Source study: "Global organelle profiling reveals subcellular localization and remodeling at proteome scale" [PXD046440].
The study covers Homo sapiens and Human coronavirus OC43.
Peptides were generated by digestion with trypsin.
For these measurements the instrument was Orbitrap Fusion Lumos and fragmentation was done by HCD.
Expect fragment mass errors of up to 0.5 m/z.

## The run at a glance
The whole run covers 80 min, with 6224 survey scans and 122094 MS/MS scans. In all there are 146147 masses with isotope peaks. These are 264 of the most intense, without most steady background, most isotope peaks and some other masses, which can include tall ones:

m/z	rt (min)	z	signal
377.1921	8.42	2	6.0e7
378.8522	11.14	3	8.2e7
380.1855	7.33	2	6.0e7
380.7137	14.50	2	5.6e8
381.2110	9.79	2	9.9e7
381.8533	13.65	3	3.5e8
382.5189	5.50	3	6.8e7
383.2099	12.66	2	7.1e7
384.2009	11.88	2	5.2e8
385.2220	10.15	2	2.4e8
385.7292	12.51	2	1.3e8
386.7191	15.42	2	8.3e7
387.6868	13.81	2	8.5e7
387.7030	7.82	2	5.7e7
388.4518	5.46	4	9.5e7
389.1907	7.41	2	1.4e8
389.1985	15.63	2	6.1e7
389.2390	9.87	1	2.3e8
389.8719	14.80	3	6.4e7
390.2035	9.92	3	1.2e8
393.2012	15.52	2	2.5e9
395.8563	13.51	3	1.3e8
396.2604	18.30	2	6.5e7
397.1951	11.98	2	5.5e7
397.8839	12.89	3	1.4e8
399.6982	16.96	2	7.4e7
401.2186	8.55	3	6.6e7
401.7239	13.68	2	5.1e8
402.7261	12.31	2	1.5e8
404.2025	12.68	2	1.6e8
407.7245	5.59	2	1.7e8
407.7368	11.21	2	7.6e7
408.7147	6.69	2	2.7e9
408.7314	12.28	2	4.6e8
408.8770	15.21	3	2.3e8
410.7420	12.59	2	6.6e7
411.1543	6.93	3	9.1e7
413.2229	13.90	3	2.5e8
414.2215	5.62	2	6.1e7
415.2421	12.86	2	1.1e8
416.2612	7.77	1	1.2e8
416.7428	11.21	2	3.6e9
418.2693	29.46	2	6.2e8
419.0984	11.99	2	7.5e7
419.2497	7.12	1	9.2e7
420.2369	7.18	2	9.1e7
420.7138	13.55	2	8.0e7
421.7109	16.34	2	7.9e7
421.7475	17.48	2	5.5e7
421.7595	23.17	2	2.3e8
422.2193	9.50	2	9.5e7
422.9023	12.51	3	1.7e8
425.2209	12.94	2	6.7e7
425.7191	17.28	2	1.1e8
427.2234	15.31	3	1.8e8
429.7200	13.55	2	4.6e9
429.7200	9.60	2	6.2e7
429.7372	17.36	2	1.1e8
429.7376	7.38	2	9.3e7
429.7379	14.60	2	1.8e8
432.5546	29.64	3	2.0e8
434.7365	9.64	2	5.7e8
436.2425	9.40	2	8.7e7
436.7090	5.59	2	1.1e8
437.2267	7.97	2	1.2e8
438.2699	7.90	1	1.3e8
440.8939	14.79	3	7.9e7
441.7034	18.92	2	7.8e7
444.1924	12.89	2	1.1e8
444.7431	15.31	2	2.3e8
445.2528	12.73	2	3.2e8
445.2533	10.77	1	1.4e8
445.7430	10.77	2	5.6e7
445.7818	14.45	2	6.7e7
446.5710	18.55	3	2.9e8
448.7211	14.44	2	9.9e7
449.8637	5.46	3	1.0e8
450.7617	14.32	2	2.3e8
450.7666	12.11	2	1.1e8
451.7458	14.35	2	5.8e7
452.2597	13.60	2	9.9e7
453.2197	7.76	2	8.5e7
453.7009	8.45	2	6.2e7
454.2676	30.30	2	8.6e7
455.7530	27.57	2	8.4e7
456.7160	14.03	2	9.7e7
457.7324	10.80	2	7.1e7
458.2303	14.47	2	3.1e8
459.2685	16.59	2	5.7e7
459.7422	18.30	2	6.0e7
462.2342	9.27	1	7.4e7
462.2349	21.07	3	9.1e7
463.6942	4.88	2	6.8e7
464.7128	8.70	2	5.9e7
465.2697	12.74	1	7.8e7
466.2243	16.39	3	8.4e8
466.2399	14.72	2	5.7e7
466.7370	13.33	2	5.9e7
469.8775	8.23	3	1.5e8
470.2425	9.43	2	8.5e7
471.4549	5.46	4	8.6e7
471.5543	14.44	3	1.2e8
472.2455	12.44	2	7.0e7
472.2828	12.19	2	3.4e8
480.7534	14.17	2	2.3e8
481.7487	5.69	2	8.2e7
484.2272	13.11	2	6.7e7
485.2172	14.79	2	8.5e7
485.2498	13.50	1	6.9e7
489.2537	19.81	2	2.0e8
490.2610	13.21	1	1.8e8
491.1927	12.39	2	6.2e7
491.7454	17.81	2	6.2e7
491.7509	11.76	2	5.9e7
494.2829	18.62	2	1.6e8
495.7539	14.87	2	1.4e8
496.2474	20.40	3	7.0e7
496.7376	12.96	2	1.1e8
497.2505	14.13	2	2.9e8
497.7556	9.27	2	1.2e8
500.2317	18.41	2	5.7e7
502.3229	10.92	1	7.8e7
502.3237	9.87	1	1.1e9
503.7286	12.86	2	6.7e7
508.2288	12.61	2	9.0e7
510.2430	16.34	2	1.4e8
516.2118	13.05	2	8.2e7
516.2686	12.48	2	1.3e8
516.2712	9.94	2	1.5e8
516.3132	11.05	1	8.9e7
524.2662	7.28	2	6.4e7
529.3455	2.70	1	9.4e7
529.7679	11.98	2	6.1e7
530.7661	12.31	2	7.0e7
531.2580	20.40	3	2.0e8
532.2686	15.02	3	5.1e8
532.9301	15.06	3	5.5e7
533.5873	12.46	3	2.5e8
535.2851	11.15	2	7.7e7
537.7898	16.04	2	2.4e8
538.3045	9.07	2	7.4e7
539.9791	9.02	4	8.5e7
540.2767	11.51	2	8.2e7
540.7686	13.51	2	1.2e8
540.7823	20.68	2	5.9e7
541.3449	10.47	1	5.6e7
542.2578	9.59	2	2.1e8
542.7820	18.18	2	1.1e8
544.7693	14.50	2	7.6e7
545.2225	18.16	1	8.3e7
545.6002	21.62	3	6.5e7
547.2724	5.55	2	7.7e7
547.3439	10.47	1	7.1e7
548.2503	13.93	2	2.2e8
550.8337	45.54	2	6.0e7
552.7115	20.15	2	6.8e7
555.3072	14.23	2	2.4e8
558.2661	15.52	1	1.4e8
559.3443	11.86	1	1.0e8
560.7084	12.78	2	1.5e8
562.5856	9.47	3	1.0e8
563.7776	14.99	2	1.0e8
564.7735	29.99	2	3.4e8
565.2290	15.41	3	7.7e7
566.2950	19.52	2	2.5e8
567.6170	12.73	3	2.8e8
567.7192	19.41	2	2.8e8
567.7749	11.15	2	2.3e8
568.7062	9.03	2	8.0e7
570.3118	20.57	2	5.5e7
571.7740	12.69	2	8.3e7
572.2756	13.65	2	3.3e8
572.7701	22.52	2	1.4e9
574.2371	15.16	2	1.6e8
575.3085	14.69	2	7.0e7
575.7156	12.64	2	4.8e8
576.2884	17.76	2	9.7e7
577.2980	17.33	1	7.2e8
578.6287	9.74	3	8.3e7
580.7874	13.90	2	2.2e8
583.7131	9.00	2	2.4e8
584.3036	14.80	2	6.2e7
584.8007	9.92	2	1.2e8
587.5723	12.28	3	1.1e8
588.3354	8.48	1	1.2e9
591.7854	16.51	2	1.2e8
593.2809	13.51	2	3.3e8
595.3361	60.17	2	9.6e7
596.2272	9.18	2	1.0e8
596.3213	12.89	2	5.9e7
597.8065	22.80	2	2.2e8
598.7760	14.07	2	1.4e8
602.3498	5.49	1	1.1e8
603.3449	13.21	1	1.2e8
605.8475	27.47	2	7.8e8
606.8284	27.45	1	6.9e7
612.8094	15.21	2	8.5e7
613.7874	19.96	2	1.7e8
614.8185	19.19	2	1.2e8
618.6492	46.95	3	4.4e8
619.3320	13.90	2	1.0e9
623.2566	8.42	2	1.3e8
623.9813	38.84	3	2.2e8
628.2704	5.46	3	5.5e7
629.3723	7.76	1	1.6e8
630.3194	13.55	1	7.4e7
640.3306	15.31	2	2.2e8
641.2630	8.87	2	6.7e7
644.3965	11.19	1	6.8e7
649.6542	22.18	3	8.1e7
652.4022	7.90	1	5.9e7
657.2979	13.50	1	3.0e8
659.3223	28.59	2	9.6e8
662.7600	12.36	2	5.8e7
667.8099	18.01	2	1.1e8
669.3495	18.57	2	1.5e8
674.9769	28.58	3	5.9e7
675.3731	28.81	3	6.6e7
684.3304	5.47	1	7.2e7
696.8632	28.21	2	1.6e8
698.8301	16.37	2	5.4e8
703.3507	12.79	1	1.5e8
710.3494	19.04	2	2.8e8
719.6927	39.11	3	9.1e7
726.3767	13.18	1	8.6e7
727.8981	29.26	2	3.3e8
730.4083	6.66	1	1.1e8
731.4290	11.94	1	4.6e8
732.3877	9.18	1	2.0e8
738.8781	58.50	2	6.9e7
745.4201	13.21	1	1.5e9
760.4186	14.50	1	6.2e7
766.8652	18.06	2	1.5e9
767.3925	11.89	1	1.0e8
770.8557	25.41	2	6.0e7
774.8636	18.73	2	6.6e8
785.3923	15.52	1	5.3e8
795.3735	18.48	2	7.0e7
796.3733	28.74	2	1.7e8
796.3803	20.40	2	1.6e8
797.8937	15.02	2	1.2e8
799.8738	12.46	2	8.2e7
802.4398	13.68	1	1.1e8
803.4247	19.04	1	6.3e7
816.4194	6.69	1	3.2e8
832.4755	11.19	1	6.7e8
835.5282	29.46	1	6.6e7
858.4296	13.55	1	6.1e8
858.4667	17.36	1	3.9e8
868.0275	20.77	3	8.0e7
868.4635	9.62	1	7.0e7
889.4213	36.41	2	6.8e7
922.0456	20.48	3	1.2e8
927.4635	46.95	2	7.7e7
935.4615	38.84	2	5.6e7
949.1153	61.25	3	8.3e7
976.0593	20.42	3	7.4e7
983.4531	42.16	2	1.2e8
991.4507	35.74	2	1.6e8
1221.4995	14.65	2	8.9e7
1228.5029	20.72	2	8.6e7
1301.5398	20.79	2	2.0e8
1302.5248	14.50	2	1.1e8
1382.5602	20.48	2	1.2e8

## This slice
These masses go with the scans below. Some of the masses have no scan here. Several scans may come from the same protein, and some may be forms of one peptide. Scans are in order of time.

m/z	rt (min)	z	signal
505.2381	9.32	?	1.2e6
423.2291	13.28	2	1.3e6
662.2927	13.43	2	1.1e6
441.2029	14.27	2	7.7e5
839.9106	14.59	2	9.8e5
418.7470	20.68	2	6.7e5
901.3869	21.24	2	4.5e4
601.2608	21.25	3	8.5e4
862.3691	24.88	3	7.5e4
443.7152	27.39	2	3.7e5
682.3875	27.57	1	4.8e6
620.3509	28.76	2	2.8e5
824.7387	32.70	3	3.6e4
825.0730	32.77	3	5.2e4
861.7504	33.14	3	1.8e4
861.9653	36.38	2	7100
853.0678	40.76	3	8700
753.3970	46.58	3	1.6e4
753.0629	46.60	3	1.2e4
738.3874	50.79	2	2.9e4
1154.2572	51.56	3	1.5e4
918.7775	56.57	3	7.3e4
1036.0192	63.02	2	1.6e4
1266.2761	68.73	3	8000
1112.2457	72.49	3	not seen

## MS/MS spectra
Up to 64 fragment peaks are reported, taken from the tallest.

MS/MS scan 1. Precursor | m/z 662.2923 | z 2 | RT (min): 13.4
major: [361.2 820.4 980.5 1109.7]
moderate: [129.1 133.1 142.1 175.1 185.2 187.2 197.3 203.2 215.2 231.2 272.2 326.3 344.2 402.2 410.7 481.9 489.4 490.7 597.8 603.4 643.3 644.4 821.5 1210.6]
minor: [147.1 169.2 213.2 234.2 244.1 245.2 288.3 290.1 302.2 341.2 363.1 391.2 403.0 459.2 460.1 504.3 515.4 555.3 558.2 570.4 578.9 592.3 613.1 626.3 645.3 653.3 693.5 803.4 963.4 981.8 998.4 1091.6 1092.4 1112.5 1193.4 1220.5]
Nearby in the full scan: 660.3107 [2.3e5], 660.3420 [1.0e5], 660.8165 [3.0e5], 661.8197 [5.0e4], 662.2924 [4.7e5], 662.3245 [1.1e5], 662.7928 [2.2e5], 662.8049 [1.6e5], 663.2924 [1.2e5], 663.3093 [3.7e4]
Matched peaks:
m/z 175.1: y1 +R
m/z 288.3: y2 +L
m/z 402.2: y3 +N
m/z 489.4: y4 +S
m/z 603.4: y5 +N
m/z 302.2: y5^2
m/z 820.4: y7 +C[Carbamidomethyl]G
m/z 410.7: y7^2
m/z 980.5: y8 +C[Carbamidomethyl]
m/z 490.7: y8^2
m/z 1109.7: y9 +E
m/z 555.3: y9^2
m/z 1210.6: y10 +T
m/z 215.2: b2 +LT
m/z 344.2: b3 +E
m/z 504.3: b4 +C[Carbamidomethyl]
m/z 643.3: y6-NH3
m/z 803.4: y7-NH3
m/z 963.4: y8-NH3
m/z 481.9: y8-H2O^2
m/z 1091.6: y9-H2O
m/z 197.3: b2-H2O
m/z 326.3: b3-H2O
m/z 187.2: a2
m/z 653.3: precursor-H2O^2
m/z 821.5: y7 isotope
Best candidate: LTEC[Carbamidomethyl]C[Carbamidomethyl]GNSNLR
Estimated confidence: 99%
Protein: Puratrophin-1 (PLEKHG4, Q58EX7)

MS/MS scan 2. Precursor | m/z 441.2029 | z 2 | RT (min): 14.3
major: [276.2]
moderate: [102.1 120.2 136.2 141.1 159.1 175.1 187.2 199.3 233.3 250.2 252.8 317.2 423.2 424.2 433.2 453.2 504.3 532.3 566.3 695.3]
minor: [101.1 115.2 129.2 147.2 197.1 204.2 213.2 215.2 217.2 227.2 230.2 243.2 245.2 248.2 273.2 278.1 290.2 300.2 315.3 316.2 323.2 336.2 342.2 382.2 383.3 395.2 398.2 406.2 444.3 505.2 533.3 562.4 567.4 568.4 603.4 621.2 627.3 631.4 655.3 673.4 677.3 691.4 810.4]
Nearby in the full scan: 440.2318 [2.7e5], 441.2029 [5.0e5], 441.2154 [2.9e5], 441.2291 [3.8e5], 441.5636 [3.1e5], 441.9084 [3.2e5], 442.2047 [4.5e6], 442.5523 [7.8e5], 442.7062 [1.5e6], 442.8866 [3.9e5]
Matched peaks:
m/z 175.1: y1 +R
m/z 290.2: y2 +D
m/z 453.2: y3 +Y
m/z 566.3: y4 +L
m/z 695.3: y5 +E
m/z 810.4: y6 +D
m/z 187.2: b2 +AD
m/z 316.2: b3 +E
m/z 273.2: y2-NH3
m/z 677.3: y5-H2O
m/z 159.1: a2
m/z 136.2: Y immonium
m/z 567.4: y4 isotope
Best candidate: ADELYDR
Estimated confidence: 99%
Protein: Puratrophin-1 (PLEKHG4, Q58EX7)

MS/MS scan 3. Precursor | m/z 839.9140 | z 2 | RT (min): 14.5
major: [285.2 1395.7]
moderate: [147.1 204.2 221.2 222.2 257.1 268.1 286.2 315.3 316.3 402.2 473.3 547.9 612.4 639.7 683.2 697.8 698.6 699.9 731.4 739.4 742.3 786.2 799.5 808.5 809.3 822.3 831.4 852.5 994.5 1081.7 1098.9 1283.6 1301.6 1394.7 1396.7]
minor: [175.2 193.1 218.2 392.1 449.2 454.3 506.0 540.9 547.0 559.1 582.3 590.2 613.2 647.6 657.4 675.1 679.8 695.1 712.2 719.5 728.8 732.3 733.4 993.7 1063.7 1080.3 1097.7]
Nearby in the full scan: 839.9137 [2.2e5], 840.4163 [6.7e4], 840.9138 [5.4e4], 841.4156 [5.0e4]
Matched peaks:
m/z 147.1: y1 +K
m/z 218.2: y2 +A
m/z 315.3: y3 +P
m/z 402.2: y4 +S
m/z 473.3: y5 +A
m/z 657.4: y7 +AL
m/z 506.0: y10^2 +HSE
m/z 1097.7: y11 +S
m/z 1394.7: y14 +PSL
m/z 285.2: b2 +M[Oxidation]H
m/z 582.3: b5 +PSL
m/z 731.4: b14^2
m/z 993.7: y10-NH3
m/z 257.1: a2
Best candidate: M[Oxidation]HPSLSHSEALASPAK
Estimated confidence: 99%
Protein: Rapamycin-insensitive companion of mTOR (RICTOR, Q6R327)

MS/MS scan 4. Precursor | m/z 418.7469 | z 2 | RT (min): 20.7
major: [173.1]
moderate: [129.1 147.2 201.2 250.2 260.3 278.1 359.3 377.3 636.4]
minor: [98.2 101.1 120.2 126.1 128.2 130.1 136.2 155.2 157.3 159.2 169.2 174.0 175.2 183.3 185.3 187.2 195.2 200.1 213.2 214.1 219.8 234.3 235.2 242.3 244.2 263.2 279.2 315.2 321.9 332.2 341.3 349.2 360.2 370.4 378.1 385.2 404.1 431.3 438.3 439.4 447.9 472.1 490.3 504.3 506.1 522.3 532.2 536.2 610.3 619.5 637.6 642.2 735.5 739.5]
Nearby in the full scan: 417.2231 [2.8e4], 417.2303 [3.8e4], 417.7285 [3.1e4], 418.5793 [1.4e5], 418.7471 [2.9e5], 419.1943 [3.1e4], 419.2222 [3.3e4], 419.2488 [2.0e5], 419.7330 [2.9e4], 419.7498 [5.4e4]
Matched peaks:
m/z 147.2: y1 +K
m/z 260.3: y2 +L
m/z 359.3: y3 +V
m/z 522.3: y4 +Y
m/z 636.4: y5 +N
m/z 735.5: y6 +V
m/z 201.2: b2 +TV
m/z 315.2: b3 +N
m/z 129.1: y1-H2O
m/z 242.3: y2-H2O
m/z 341.3: y3-H2O
m/z 504.3: y4-H2O
m/z 619.5: y5-NH3
m/z 173.1: a2
m/z 136.2: Y immonium
m/z 360.2: y3 isotope
m/z 637.6: y5 isotope
Best candidate: TVNYVLK
Estimated confidence: 99%
Protein: Puratrophin-1 (PLEKHG4, Q58EX7)

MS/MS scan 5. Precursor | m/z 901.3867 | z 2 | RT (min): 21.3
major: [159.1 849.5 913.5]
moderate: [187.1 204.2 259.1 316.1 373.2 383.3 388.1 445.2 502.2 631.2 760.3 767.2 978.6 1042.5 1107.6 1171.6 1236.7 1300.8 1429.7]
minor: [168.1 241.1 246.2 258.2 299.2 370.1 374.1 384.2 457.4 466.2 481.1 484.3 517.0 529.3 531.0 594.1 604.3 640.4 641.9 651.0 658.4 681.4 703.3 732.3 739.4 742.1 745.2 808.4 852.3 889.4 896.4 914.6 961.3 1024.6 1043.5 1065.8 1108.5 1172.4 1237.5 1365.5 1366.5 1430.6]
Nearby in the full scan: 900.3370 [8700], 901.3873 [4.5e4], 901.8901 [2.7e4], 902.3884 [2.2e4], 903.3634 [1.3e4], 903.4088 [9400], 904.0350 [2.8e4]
Matched peaks:
m/z 246.2: y2 +VK
m/z 383.3: y3 +H
m/z 658.4: y5 +QM[Oxidation]
m/z 913.5: y8 +PAS
m/z 457.4: y8^2
m/z 1042.5: y9 +E
m/z 1171.6: y10 +E
m/z 1300.8: y11 +E
m/z 651.0: y11^2
m/z 1429.7: y12 +E
m/z 808.4: y13^2 +W
m/z 187.1: b2 +DA
m/z 373.2: b3 +W
m/z 502.2: b4 +E
m/z 631.2: b5 +E
m/z 760.3: b6 +E
m/z 889.4: b7 +E
m/z 640.4: y5-H2O
m/z 896.4: y8-NH3
m/z 641.9: y11-H2O^2
m/z 484.3: b4-H2O
m/z 732.3: a6
m/z 374.1: b3 isotope
m/z 914.6: y8 isotope
m/z 1043.5: y9 isotope
m/z 1172.4: y10 isotope
m/z 1430.6: y12 isotope
Best candidate: DAWEEEEPASQM[Oxidation]HVK
Estimated confidence: 99%
Protein: Puratrophin-1 (PLEKHG4, Q58EX7)

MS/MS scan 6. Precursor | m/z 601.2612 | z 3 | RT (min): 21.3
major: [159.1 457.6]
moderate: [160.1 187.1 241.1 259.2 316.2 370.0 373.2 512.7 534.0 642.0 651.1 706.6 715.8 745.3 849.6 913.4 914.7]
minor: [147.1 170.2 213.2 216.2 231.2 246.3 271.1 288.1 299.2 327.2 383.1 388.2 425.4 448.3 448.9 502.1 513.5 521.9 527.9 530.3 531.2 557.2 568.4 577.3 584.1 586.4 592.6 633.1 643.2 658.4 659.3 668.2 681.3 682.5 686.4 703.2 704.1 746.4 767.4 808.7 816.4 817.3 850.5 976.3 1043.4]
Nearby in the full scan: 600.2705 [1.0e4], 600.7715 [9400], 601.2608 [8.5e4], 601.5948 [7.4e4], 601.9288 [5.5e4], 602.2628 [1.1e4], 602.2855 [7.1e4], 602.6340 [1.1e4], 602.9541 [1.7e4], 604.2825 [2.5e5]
The same neutral mass as scan 5, in a different charge state and at about the same time. Shared peaks include that scan's b2, b4, y2, y5, y8, y8^2 and y11^2.
Matched peaks:
m/z 147.1: y1 +K
m/z 246.3: y2 +V
m/z 530.3: y4 +M[Oxidation]H
m/z 658.4: y5 +Q
m/z 745.3: y6 +S
m/z 816.4: y7 +A
m/z 913.4: y8 +P
m/z 457.6: y8^2
m/z 521.9: y9^2 +E
m/z 586.4: y10^2 +E
m/z 651.1: y11^2 +E
m/z 715.8: y12^2 +E
m/z 187.1: b2 +DA
m/z 502.1: b4 +WE
m/z 316.2: b5^2 +E
m/z 448.3: y8-H2O^2
m/z 512.7: y9-H2O^2
m/z 642.0: y11-H2O^2
m/z 373.2: b3 or y6^2
m/z 159.1: W immonium
m/z 817.3: y7 isotope
Best candidate: DAWEEEEPASQM[Oxidation]HVK
Estimated confidence: 99%
Protein: Puratrophin-1 (PLEKHG4, Q58EX7)

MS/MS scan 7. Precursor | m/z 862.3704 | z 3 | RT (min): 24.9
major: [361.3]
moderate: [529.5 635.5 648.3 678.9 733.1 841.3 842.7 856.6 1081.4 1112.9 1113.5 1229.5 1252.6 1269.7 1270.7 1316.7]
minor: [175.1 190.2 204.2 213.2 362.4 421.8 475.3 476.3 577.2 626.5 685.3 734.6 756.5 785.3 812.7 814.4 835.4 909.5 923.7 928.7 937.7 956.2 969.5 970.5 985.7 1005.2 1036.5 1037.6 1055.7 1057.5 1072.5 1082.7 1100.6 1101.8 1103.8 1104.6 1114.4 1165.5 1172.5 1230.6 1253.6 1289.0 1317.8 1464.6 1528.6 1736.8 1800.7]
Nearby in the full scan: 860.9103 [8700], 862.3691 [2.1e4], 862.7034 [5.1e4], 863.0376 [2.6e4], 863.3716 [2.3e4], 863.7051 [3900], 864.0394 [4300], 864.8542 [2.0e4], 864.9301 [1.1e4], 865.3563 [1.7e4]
Matched peaks:
m/z 175.1: y1 +R
m/z 361.3: y2 +W
m/z 577.2: y4 +TD
m/z 648.3: y5 +A
m/z 785.3: y6 +H
m/z 842.7: y7 +G
m/z 421.8: y7^2
m/z 970.5: y8 +Q
m/z 1057.5: y9 +S
m/z 529.5: y9^2
m/z 1172.5: y10 +D
m/z 1269.7: y11 +P
m/z 635.5: y11^2
m/z 678.9: y12^2 +S
m/z 190.2: b1 +[Acetyl]-M[Oxidation]
m/z 475.3: b3 +ER
m/z 685.3: b5 +PL
m/z 814.4: b6 +E
m/z 1100.6: b9 +NGD
m/z 1229.5: b10 +E
m/z 1316.7: b11 +S
m/z 1528.6: b13 +PD
m/z 969.5: b17^2
m/z 1005.2: b18^2 +A
m/z 1055.7: b19^2 +T
m/z 1112.9: b20^2 +D
m/z 1252.6: y11-NH3
m/z 626.5: y11-H2O^2
m/z 734.6: y13-H2O^2
m/z 856.6: precursor-H2O^3
m/z 362.4: y2 isotope
m/z 1101.8: b9 isotope
m/z 1230.6: b10 isotope
m/z 1253.6: y11-NH3 isotope
m/z 1270.7: y11 isotope
m/z 1317.8: b11 isotope
Best candidate: [Acetyl]-M[Oxidation]ERPLENGDESPDSQGHATDWR
Estimated confidence: 99%
Protein: Puratrophin-1 (PLEKHG4, Q58EX7)

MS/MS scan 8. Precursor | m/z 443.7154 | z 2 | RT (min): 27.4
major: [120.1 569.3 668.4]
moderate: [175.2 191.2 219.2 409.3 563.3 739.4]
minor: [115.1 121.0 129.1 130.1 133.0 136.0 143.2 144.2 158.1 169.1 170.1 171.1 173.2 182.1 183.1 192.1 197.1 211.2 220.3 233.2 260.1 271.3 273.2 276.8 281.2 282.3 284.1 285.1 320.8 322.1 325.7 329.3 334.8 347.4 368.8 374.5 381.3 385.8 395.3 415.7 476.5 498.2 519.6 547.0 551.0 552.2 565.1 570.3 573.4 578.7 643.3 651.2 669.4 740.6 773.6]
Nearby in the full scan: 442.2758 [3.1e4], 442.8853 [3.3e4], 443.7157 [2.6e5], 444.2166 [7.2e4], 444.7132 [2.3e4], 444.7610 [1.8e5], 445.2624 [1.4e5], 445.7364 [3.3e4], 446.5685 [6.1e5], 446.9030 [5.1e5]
Matched peaks:
m/z 175.2: y1 +R
m/z 409.3: y3 +SF
m/z 569.3: y4 +C[Carbamidomethyl]
m/z 668.4: y5 +V
m/z 739.4: y6 +A
m/z 219.2: b2 +FA
m/z 552.2: y4-NH3
m/z 191.2: a2
m/z 570.3: y4 isotope
m/z 669.4: y5 isotope
m/z 740.6: y6 isotope
Best candidate: FAVC[Carbamidomethyl]SFR
Estimated confidence: 99%
Protein: Puratrophin-1 (PLEKHG4, Q58EX7)

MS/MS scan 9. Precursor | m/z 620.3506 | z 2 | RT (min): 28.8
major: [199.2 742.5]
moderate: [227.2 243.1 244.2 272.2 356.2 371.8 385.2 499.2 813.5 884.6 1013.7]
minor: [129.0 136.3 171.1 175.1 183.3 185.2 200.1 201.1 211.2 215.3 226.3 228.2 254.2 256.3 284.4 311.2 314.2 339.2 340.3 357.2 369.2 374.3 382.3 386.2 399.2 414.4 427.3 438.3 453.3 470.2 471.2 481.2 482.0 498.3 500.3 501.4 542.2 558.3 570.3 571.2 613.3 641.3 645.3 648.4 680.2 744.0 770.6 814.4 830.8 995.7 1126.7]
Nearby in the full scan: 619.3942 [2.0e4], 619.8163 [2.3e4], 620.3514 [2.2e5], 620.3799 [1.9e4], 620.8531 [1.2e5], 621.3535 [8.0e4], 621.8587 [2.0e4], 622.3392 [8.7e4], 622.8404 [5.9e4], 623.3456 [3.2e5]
Matched peaks:
m/z 244.2: y2 +PK
m/z 414.4: y4 +GL
m/z 501.4: y5 +S
m/z 558.3: y6 +G
m/z 645.3: y7 +S
m/z 742.5: y8 +P
m/z 371.8: y8^2
m/z 813.5: y9 +A
m/z 884.6: y10 +A
m/z 1013.7: y11 +E
m/z 1126.7: y12 +L
m/z 227.2: b2 +LL
m/z 356.2: b3 +E
m/z 427.3: b4 +A
m/z 498.3: b5 +A
m/z 226.3: y2-H2O
m/z 340.3: y3-NH3
m/z 314.2: y7-H2O^2
m/z 199.2: a2
m/z 399.2: a4
m/z 814.4: y9 isotope
Best candidate: LLEAAPSGSGLPK
Estimated confidence: 99%
Protein: Puratrophin-1 (PLEKHG4, Q58EX7)

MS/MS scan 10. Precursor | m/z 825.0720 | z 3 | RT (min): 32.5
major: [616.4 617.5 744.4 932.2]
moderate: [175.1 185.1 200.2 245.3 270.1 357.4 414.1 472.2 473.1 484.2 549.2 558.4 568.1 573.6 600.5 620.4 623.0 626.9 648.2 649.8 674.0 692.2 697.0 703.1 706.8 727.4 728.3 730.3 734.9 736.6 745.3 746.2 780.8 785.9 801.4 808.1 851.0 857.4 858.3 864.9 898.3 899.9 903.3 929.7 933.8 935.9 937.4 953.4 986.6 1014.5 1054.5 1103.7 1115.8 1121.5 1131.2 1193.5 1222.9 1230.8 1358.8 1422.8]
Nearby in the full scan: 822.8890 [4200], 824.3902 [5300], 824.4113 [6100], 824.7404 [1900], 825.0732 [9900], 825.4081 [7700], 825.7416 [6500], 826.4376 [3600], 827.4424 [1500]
Matched peaks:
m/z 175.1: y1 +R
m/z 472.2: y4 +PLS
m/z 616.4: y6 +GS
m/z 744.4: y7 +Q
m/z 857.4: y8 +L
m/z 986.6: y9 +E
m/z 1230.8: y11 +DE
m/z 730.3: y13^2 +TQ
m/z 1054.5: y20^2
m/z 1131.2: y22^2 +GP
m/z 270.1: b3 +DPG
m/z 1014.5: b11
m/z 929.7: b18^2
m/z 727.4: y7-NH3
m/z 185.1: a2
m/z 558.4: b12^2 or y10^2
m/z 1115.8: y10 or b12
m/z 1358.8: y12 or b14
m/z 617.5: y6 isotope
m/z 745.3: y7 isotope
m/z 858.3: y8 isotope
Best candidate: DPGPPR[Deamidated]PPAGATQDEELQGSPLSR
Estimated confidence: 55%
Close rivals: DPGPPRPPAGATQDEELQGSPLSR via the M+1 peak 25%; something unlisted 20%
Deamidation and a 13C precursor both add about 1 Da.
Protein: Puratrophin-1 (PLEKHG4, Q58EX7)

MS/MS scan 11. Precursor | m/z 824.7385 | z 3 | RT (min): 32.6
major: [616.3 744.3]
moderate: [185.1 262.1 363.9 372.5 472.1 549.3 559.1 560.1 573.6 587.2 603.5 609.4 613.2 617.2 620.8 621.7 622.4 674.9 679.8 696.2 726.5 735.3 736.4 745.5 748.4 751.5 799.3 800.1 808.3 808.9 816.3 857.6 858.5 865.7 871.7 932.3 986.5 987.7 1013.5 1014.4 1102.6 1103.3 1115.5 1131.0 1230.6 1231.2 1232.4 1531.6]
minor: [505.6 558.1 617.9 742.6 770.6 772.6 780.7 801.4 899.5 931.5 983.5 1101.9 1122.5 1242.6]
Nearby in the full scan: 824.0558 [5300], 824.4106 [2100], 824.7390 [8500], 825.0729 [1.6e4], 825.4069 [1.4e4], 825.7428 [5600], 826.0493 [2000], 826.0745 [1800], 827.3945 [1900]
Matched peaks:
m/z 262.1: y2 +SR
m/z 616.3: y6
m/z 744.3: y7 +Q
m/z 857.6: y8 +L
m/z 986.5: y9 +E
m/z 1115.5: y10 +E
m/z 1230.6: y11 +D
m/z 1101.9: y21^2
m/z 1131.0: y22^2 +G
m/z 1013.5: b11
m/z 1242.6: b13 +TQ
m/z 621.7: b13^2
m/z 808.3: b16^2 +DEE
m/z 185.1: a2
m/z 617.2: y6 isotope
m/z 745.5: y7 isotope
m/z 858.5: y8 isotope
m/z 987.7: y9 isotope
Best candidate: DPGPPRPPAGATQDEELQGSPLSR
Estimated confidence: 99%
Protein: Puratrophin-1 (PLEKHG4, Q58EX7)

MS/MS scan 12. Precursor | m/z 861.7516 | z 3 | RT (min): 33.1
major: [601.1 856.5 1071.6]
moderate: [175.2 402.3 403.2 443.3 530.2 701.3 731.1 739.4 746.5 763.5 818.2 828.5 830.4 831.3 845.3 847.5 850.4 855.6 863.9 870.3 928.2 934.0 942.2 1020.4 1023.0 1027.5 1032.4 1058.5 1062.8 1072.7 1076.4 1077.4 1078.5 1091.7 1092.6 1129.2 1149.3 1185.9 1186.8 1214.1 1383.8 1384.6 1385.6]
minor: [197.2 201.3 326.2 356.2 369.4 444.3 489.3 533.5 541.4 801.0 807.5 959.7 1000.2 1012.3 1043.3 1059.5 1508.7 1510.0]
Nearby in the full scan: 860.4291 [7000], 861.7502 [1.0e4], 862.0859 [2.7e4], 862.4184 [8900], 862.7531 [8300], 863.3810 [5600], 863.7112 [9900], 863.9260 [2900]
Matched peaks:
m/z 175.2: y1 +R
m/z 402.3: y3 +NL
m/z 701.3: y6 +PSD
m/z 830.4: y7 +E
m/z 601.1: y10^2 +LTR
m/z 763.5: y13^2 +PLD
m/z 870.3: y15^2 +NV
m/z 1027.5: y18^2 +GEE
m/z 1185.9: y21^2 +NDS
m/z 443.3: b4
m/z 530.2: b5 +S
m/z 845.3: b8 +GEE
m/z 1058.5: b10 +NV
m/z 1383.8: b13 +PLD
m/z 1091.7: b20^2
m/z 197.2: b2-NH3
m/z 942.2: b17^2 or b9-NH3
m/z 444.3: b4 isotope
m/z 1059.5: b10 isotope
m/z 1384.6: b13 isotope
Best candidate: GRNDSGEENVPLDLTREPSDNLR
Estimated confidence: 99%
Protein: Rapamycin-insensitive companion of mTOR (RICTOR, Q6R327)

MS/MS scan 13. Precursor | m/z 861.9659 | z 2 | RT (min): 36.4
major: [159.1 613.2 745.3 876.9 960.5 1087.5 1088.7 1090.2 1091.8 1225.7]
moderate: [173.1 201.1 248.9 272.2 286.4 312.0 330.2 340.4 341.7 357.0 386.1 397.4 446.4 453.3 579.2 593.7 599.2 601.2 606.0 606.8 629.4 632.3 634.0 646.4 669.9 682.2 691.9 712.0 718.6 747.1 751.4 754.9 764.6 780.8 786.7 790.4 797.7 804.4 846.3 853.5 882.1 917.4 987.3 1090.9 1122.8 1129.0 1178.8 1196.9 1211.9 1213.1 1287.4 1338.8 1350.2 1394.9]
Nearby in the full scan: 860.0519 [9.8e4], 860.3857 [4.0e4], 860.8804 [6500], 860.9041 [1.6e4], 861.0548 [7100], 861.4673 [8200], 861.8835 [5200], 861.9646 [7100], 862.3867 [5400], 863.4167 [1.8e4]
Matched peaks:
m/z 632.3: y5
m/z 745.3: y6 +L
m/z 846.3: y7 +T
m/z 1225.7: y10 +HQ[Deamidated]L
m/z 1338.8: y11 +L
m/z 669.9: y11^2
m/z 754.9: y13^2 +GL
m/z 272.2: b3 +VDG
m/z 764.6: b7
m/z 1091.8: b10 +LTL
Best candidate: VDGLLHQ[Deamidated]LTLQSNQR
Estimated confidence: 90%
Protein: Puratrophin-1 (PLEKHG4, Q58EX7)

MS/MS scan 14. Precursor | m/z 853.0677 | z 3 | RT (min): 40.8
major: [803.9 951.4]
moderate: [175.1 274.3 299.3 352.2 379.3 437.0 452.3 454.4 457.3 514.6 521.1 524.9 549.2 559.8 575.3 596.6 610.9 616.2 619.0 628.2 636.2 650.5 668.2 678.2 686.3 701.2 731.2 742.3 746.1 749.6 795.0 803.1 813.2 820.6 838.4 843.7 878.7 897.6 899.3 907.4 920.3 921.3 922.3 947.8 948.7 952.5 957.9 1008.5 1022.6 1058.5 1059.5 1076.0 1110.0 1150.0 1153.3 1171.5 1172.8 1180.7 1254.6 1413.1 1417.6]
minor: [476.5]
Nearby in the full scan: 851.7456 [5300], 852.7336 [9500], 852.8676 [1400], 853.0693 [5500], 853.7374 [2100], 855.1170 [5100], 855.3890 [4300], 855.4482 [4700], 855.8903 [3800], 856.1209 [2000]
Matched peaks:
m/z 920.3: y8
m/z 803.9: y14^2
m/z 379.3: b3 +LHQ
m/z 549.2: b5 +GI
m/z 650.5: b6 +T
m/z 749.6: b7 +V
m/z 951.4: b9 +SD
m/z 476.5: b9^2
m/z 524.9: b10^2 +P
m/z 1110.0: b20^2
m/z 1153.3: b21^2 +S
m/z 921.3: y8 isotope
m/z 952.5: b9 isotope
Best candidate: LHQGITVSDPPFDTQ[Deamidated]PRPDDSFS
Estimated confidence: 75%
Close rivals: LHQGITVSDPPFDTQPRPDDSFS via the M+1 peak 5%; something unlisted 20%
Protein: Protein Aster-A (GRAMD1A, Q96CP6), if the peptide is right

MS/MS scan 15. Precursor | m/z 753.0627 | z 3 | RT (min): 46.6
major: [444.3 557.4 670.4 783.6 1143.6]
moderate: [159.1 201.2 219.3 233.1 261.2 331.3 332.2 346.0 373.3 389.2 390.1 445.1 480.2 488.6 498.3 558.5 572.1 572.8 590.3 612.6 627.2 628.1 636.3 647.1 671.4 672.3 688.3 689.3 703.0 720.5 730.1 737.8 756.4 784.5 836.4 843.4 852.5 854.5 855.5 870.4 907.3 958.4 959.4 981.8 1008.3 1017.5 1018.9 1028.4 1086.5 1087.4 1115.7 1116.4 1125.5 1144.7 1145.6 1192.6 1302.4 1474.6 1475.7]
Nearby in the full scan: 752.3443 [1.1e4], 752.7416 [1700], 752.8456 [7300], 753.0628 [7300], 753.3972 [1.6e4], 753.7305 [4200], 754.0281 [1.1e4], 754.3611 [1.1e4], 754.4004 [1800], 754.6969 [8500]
Matched peaks:
m/z 373.3: y3 +PTR
m/z 444.3: y4 +A
m/z 557.4: y5 +L
m/z 670.4: y6 +I
m/z 783.6: y7 +I
m/z 854.5: y8 +A
m/z 1017.5: y9 +Y
m/z 498.3: b4
m/z 756.4: b6 +EE
m/z 843.4: b7 +S
m/z 958.4: b8 +D
m/z 1086.5: b9 +Q
m/z 1143.6: b10 +G
m/z 1474.6: b13 +PYA
m/z 737.8: b13^2
m/z 201.2: a2
m/z 558.5: y5 isotope
m/z 671.4: y6 isotope
m/z 784.5: y7 isotope
m/z 855.5: y8 isotope
m/z 1144.7: b10 isotope
m/z 1475.7: b13 isotope
Best candidate: IDRIEESDQGPYAIILAPTR
Estimated confidence: 99%
Protein: Probable ATP-dependent RNA helicase DDX23 (DDX23, Q9BUQ8)

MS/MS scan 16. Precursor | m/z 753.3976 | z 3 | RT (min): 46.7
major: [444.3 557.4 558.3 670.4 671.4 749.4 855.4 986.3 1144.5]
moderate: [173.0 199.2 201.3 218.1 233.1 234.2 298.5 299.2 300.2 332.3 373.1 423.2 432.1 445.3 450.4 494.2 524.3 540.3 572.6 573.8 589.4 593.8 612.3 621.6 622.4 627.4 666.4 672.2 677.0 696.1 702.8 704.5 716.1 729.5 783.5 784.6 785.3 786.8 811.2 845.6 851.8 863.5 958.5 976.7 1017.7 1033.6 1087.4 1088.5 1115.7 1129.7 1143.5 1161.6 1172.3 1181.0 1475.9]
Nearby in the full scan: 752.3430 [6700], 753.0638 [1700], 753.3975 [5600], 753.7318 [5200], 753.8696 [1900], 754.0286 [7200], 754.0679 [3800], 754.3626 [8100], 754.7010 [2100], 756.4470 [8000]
Relative to scan 15, the neutral mass is about 1.00 Da heavier. Recurring here: scan 15's b8, y3, y4, y5, y6, y7 and y9.
Matched peaks:
m/z 373.1: y3 +PTR
m/z 444.3: y4 +A
m/z 557.4: y5 +L
m/z 670.4: y6 +I
m/z 783.5: y7 +I
m/z 1017.7: y9 +YA
m/z 627.4: b5
m/z 958.5: b8 +ESD
m/z 1087.4: b9 +Q[Deamidated]
m/z 1144.5: b10 +G
m/z 621.6: b11^2 +P
m/z 702.8: b12^2 +Y
m/z 851.8: b15^2 +AII
m/z 540.3: y5-NH3
m/z 612.3: b11-H2O^2
m/z 729.5: b13-H2O^2
m/z 1033.6: b19-H2O^2
m/z 1088.5: b9 isotope
Best candidate: IDRIEESDQ[Deamidated]GPYAIILAPTR
Estimated confidence: 85%
Close rivals: IDRIEESDQGPYAIILAPTR via the M+1 peak 10%
Deamidation and a 13C precursor both add about 1 Da.
Protein: Probable ATP-dependent RNA helicase DDX23 (DDX23, Q9BUQ8)

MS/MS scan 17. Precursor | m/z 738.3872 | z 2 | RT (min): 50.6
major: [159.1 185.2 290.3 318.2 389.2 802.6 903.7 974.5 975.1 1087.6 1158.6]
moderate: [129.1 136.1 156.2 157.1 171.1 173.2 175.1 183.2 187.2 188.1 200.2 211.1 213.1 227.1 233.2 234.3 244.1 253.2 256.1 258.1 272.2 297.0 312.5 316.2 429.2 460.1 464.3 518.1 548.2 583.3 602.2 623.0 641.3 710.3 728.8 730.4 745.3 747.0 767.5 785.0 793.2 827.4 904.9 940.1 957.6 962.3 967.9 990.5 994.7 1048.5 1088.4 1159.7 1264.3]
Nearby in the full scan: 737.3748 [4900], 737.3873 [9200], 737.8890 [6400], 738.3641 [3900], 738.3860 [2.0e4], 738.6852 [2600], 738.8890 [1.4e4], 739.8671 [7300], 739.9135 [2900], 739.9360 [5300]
Matched peaks:
m/z 175.1: y1 +R
m/z 745.3: y7
m/z 802.6: y8 +G
m/z 903.7: y9 +T
m/z 974.5: y10 +A
m/z 1087.6: y11 +L
m/z 1158.6: y12 +A
m/z 318.2: b2 +MW
m/z 389.2: b3 +A
m/z 157.1: y1-H2O
m/z 957.6: y10-NH3
m/z 290.3: a2
m/z 159.1: W immonium
m/z 1088.4: y11 isotope
m/z 1159.7: y12 isotope
Best candidate: MWALATGLGSEAIR
Estimated confidence: 99%
Protein: Puratrophin-1 (PLEKHG4, Q58EX7)

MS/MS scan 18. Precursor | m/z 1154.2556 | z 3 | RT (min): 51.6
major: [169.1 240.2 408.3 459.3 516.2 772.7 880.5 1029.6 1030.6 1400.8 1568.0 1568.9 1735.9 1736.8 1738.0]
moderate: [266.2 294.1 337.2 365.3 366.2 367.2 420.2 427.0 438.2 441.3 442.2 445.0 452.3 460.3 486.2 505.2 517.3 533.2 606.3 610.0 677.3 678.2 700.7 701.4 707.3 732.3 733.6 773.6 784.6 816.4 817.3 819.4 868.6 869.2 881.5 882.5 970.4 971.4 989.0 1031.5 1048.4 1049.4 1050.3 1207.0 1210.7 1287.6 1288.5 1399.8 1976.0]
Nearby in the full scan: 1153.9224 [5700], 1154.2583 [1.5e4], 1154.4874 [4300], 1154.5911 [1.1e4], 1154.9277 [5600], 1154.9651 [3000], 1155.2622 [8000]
Matched peaks:
m/z 459.3: y4
m/z 732.3: y7 +SSV
m/z 819.4: y8 +S
m/z 1029.6: y10 +PL
m/z 1399.8: y13 +PSW
m/z 700.7: y13^2
m/z 1568.0: y15 +PA
m/z 784.6: y15^2
m/z 1735.9: y17 +PA
m/z 868.6: y17^2
m/z 1207.0: y25^2
m/z 516.2: b5
m/z 880.5: b9
m/z 1048.4: b11 +PA
m/z 1287.6: b14 +PAA
m/z 441.3: y4-H2O
m/z 442.2: y4-NH3
m/z 460.3: y4 isotope
m/z 517.3: b5 isotope
m/z 1568.9: y15 isotope
m/z 1736.8: y17 isotope
Best candidate: M[Oxidation]PEAAPPVAPAPAAPTPAAPAPAPSWPLSSSVPSQK via the M+1 peak
Estimated confidence: 80%
Close rivals: something unlisted 20%
Protein: Cellular tumor antigen p53 (TP53, P04637), if the peptide is right

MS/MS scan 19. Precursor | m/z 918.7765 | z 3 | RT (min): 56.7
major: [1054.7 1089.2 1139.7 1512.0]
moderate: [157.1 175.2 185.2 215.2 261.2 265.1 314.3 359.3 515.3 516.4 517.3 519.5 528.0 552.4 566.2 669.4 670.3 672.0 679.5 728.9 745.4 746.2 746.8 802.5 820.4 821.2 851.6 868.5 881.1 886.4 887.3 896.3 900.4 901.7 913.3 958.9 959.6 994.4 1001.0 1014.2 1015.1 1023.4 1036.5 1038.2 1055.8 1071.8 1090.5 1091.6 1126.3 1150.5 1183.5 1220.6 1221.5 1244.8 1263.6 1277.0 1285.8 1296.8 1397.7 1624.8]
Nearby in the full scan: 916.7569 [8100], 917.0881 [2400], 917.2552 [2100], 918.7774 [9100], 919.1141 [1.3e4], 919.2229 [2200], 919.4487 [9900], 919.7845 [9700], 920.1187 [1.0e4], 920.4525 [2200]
Matched peaks:
m/z 175.2: y1 +R
m/z 669.4: y6
m/z 519.5: y9^2 +RPD
m/z 746.8: y13^2
m/z 901.7: y15^2 +YF
m/z 958.9: y16^2 +N[Deamidated]
m/z 1023.4: y17^2 +E
m/z 1089.2: y18^2 +M
m/z 1139.7: y19^2 +T
m/z 1221.5: y20^2 +Y
m/z 1285.8: y21^2 +E
m/z 185.2: b2 +AL
m/z 314.3: b3 +E
m/z 1263.6: b10
m/z 745.4: b12^2 +PE
m/z 552.4: y5-H2O
m/z 672.0: b11-H2O^2
m/z 157.1: a2 or y1-H2O
m/z 820.4: y14^2 or b7-H2O
Best candidate: ALEYTMEN[Deamidated]YFPELDRPDVPQGLR
Estimated confidence: 55%
Close rivals: ALEYTMENYFPELDRPDVPQ[Deamidated]GLR 15%; something unlisted 30%
Localization is not certain.
Protein: Puratrophin-1 (PLEKHG4, Q58EX7), if the peptide is right

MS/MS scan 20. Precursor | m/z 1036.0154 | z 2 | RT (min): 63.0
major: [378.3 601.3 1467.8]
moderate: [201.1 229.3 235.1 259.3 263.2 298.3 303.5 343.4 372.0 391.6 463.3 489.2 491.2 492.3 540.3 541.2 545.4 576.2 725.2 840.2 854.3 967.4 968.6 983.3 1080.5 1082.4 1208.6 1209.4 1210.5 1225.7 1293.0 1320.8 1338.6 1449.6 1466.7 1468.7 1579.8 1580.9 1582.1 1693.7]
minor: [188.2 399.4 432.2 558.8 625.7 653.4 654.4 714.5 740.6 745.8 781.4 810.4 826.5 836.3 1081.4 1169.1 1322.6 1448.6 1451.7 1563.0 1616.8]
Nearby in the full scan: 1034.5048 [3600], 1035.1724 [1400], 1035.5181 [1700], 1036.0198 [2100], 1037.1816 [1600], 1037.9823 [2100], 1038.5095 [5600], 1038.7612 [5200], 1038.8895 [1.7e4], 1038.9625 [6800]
Matched peaks:
m/z 540.3: y4
m/z 653.4: y5 +L
m/z 967.4: y8 +NEA
m/z 1080.5: y9 +L
m/z 1209.4: y10 +Q[Deamidated]
m/z 1338.6: y11 +E
m/z 1467.8: y12 +E
m/z 1580.9: y13 +I
m/z 1693.7: y14 +L
m/z 263.2: b2 +YV
m/z 378.3: b3 +D
m/z 491.2: b4 +L
m/z 836.3: y7-NH3
m/z 1449.6: y12-H2O
m/z 235.1: a2
m/z 463.3: a4
m/z 576.2: a5
m/z 492.3: b4 isotope
m/z 1081.4: y9 isotope
m/z 1210.5: y10 isotope
m/z 1468.7: y12 isotope
m/z 1582.1: y13 isotope
Best candidate: YVDLIEEQ[Deamidated]LNEALTTYR
Estimated confidence: 25%
Close rivals: YVDLIEEQLN[Deamidated]EALTTYR 10%; YVDLIEEQLNEALTTYR via the M+1 peak 5%; something unlisted 60%
Protein: Rapamycin-insensitive companion of mTOR (RICTOR, Q6R327), if the peptide is right

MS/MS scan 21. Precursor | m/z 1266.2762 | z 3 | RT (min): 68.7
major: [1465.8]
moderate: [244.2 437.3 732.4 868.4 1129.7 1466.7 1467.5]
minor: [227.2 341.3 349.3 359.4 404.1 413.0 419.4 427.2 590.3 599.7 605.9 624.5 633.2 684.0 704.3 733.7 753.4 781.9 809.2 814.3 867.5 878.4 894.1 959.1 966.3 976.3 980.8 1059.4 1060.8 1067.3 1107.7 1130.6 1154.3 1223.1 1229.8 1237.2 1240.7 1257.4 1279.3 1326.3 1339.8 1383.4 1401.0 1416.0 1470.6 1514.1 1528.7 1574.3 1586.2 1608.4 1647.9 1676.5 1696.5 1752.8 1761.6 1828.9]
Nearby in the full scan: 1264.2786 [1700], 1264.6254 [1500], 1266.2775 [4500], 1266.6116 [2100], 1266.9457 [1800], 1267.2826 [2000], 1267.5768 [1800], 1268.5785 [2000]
Matched peaks:
m/z 349.3: y3 +SSR
m/z 753.4: y7
m/z 867.5: y8 +N
m/z 1067.3: y10 +SL
m/z 733.7: y14^2
m/z 1752.8: y17 +SSI
m/z 437.3: b3 +HLW
m/z 633.2: b5 +PV
m/z 732.4: b6 +V
m/z 1059.4: b9 +PDD
m/z 1528.7: b13
m/z 966.3: b16^2 +C[Carbamidomethyl]NE
m/z 244.2: y2-H2O
m/z 1647.9: y16-H2O
m/z 868.4: y17-NH3^2 or y17-H2O^2
m/z 1465.8: y14 or b26^2
Best candidate: HLWPVVPDDVEQLC[Carbamidomethyl]NELSSIPSTLSLNSESTSSR
Estimated confidence: 90%
Protein: Rapamycin-insensitive companion of mTOR (RICTOR, Q6R327)

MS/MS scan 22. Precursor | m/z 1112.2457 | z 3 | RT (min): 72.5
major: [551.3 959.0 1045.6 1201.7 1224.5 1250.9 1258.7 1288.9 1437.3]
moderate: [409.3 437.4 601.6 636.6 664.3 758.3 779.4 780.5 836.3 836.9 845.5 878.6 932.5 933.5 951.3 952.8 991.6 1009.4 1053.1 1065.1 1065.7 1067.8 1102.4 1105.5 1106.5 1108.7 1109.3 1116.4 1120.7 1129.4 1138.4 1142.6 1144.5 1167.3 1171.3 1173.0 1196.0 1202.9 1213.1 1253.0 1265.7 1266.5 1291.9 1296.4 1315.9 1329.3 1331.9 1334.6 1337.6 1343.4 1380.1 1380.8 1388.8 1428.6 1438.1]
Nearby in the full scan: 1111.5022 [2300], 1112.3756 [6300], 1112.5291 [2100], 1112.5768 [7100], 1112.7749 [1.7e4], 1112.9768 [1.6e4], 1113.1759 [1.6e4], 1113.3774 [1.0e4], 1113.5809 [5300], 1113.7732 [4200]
Matched peaks:
m/z 437.4: y7^2
m/z 1102.4: y9 +ND
m/z 1258.7: y11 +VG
m/z 1380.8: y26^2
m/z 845.5: b8
m/z 1202.9: b11 +LFP
m/z 1116.4: b22^2
m/z 1315.9: b26^2
m/z 1380.1: b27^2 +Q
m/z 1142.6: y10-NH3
Best candidate: KMITVNASLFPSSVTNSLIAVGNDGLQERDR via the M+2 peak
Estimated confidence: 35%
Close rivals: FESPKFNHNLLPSETAHKPDLSSKTPTSPK 20%; something unlisted 45%
The evidence is split between these peptides.
Protein: Rapamycin-insensitive companion of mTOR (RICTOR, Q6R327), if the peptide is right

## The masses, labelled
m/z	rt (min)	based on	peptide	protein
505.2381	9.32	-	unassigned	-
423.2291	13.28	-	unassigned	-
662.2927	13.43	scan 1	LTEC[Carbamidomethyl]C[Carbamidomethyl]GNSNLR	PLEKHG4
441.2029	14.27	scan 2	ADELYDR	PLEKHG4
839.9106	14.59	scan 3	M[Oxidation]HPSLSHSEALASPAK	RICTOR
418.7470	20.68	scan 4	TVNYVLK	PLEKHG4
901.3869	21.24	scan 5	DAWEEEEPASQM[Oxidation]HVK	PLEKHG4
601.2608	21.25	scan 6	DAWEEEEPASQM[Oxidation]HVK	PLEKHG4
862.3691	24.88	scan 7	[Acetyl]-M[Oxidation]ERPLENGDESPDSQGHATDWR	PLEKHG4
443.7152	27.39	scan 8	FAVC[Carbamidomethyl]SFR	PLEKHG4
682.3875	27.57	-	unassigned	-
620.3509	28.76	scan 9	LLEAAPSGSGLPK	PLEKHG4
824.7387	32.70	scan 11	DPGPPRPPAGATQDEELQGSPLSR	PLEKHG4
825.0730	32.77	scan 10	DPGPPR[Deamidated]PPAGATQDEELQGSPLSR (uncertain)	PLEKHG4
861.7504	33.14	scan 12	GRNDSGEENVPLDLTREPSDNLR	RICTOR
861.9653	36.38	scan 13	VDGLLHQ[Deamidated]LTLQSNQR	PLEKHG4
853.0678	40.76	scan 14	LHQGITVSDPPFDTQ[Deamidated]PRPDDSFS (uncertain)	GRAMD1A, if the peptide is right
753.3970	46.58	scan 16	IDRIEESDQ[Deamidated]GPYAIILAPTR	DDX23
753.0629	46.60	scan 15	IDRIEESDQGPYAIILAPTR	DDX23
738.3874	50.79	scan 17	MWALATGLGSEAIR	PLEKHG4
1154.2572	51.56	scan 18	M[Oxidation]PEAAPPVAPAPAAPTPAAPAPAPSWPLSSSVPSQK via the M+1 peak (uncertain)	TP53, if the peptide is right
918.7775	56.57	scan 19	ALEYTMEN[Deamidated]YFPELDRPDVPQGLR (uncertain)	PLEKHG4, if the peptide is right
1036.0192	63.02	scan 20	YVDLIEEQ[Deamidated]LNEALTTYR (only a guess)	RICTOR, if the peptide is right
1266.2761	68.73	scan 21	HLWPVVPDDVEQLC[Carbamidomethyl]NELSSIPSTLSLNSESTSSR	RICTOR
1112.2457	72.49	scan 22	KMITVNASLFPSSVTNSLIAVGNDGLQERDR via the M+2 peak (only a guess)	RICTOR, if the peptide is right

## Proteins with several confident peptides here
- Scans 1, 2, 4, 5, 6, 7, 8, 9, 10, 11, 13 and 17: 10 peptides of Puratrophin-1 (PLEKHG4, Q58EX7). These scans cover residues 1-68, 163-175, 424-445, 609-622, 981-991 and 1065-1071 of its 1191 residues. Scan 19 may belong here too.
- Scans 3, 12 and 21: 3 peptides of Rapamycin-insensitive companion of mTOR (RICTOR, Q6R327). These scans cover residues 17-39, 999-1032 and 1341-1356 of its 1708 residues. Scans 20 and 22 may belong here too.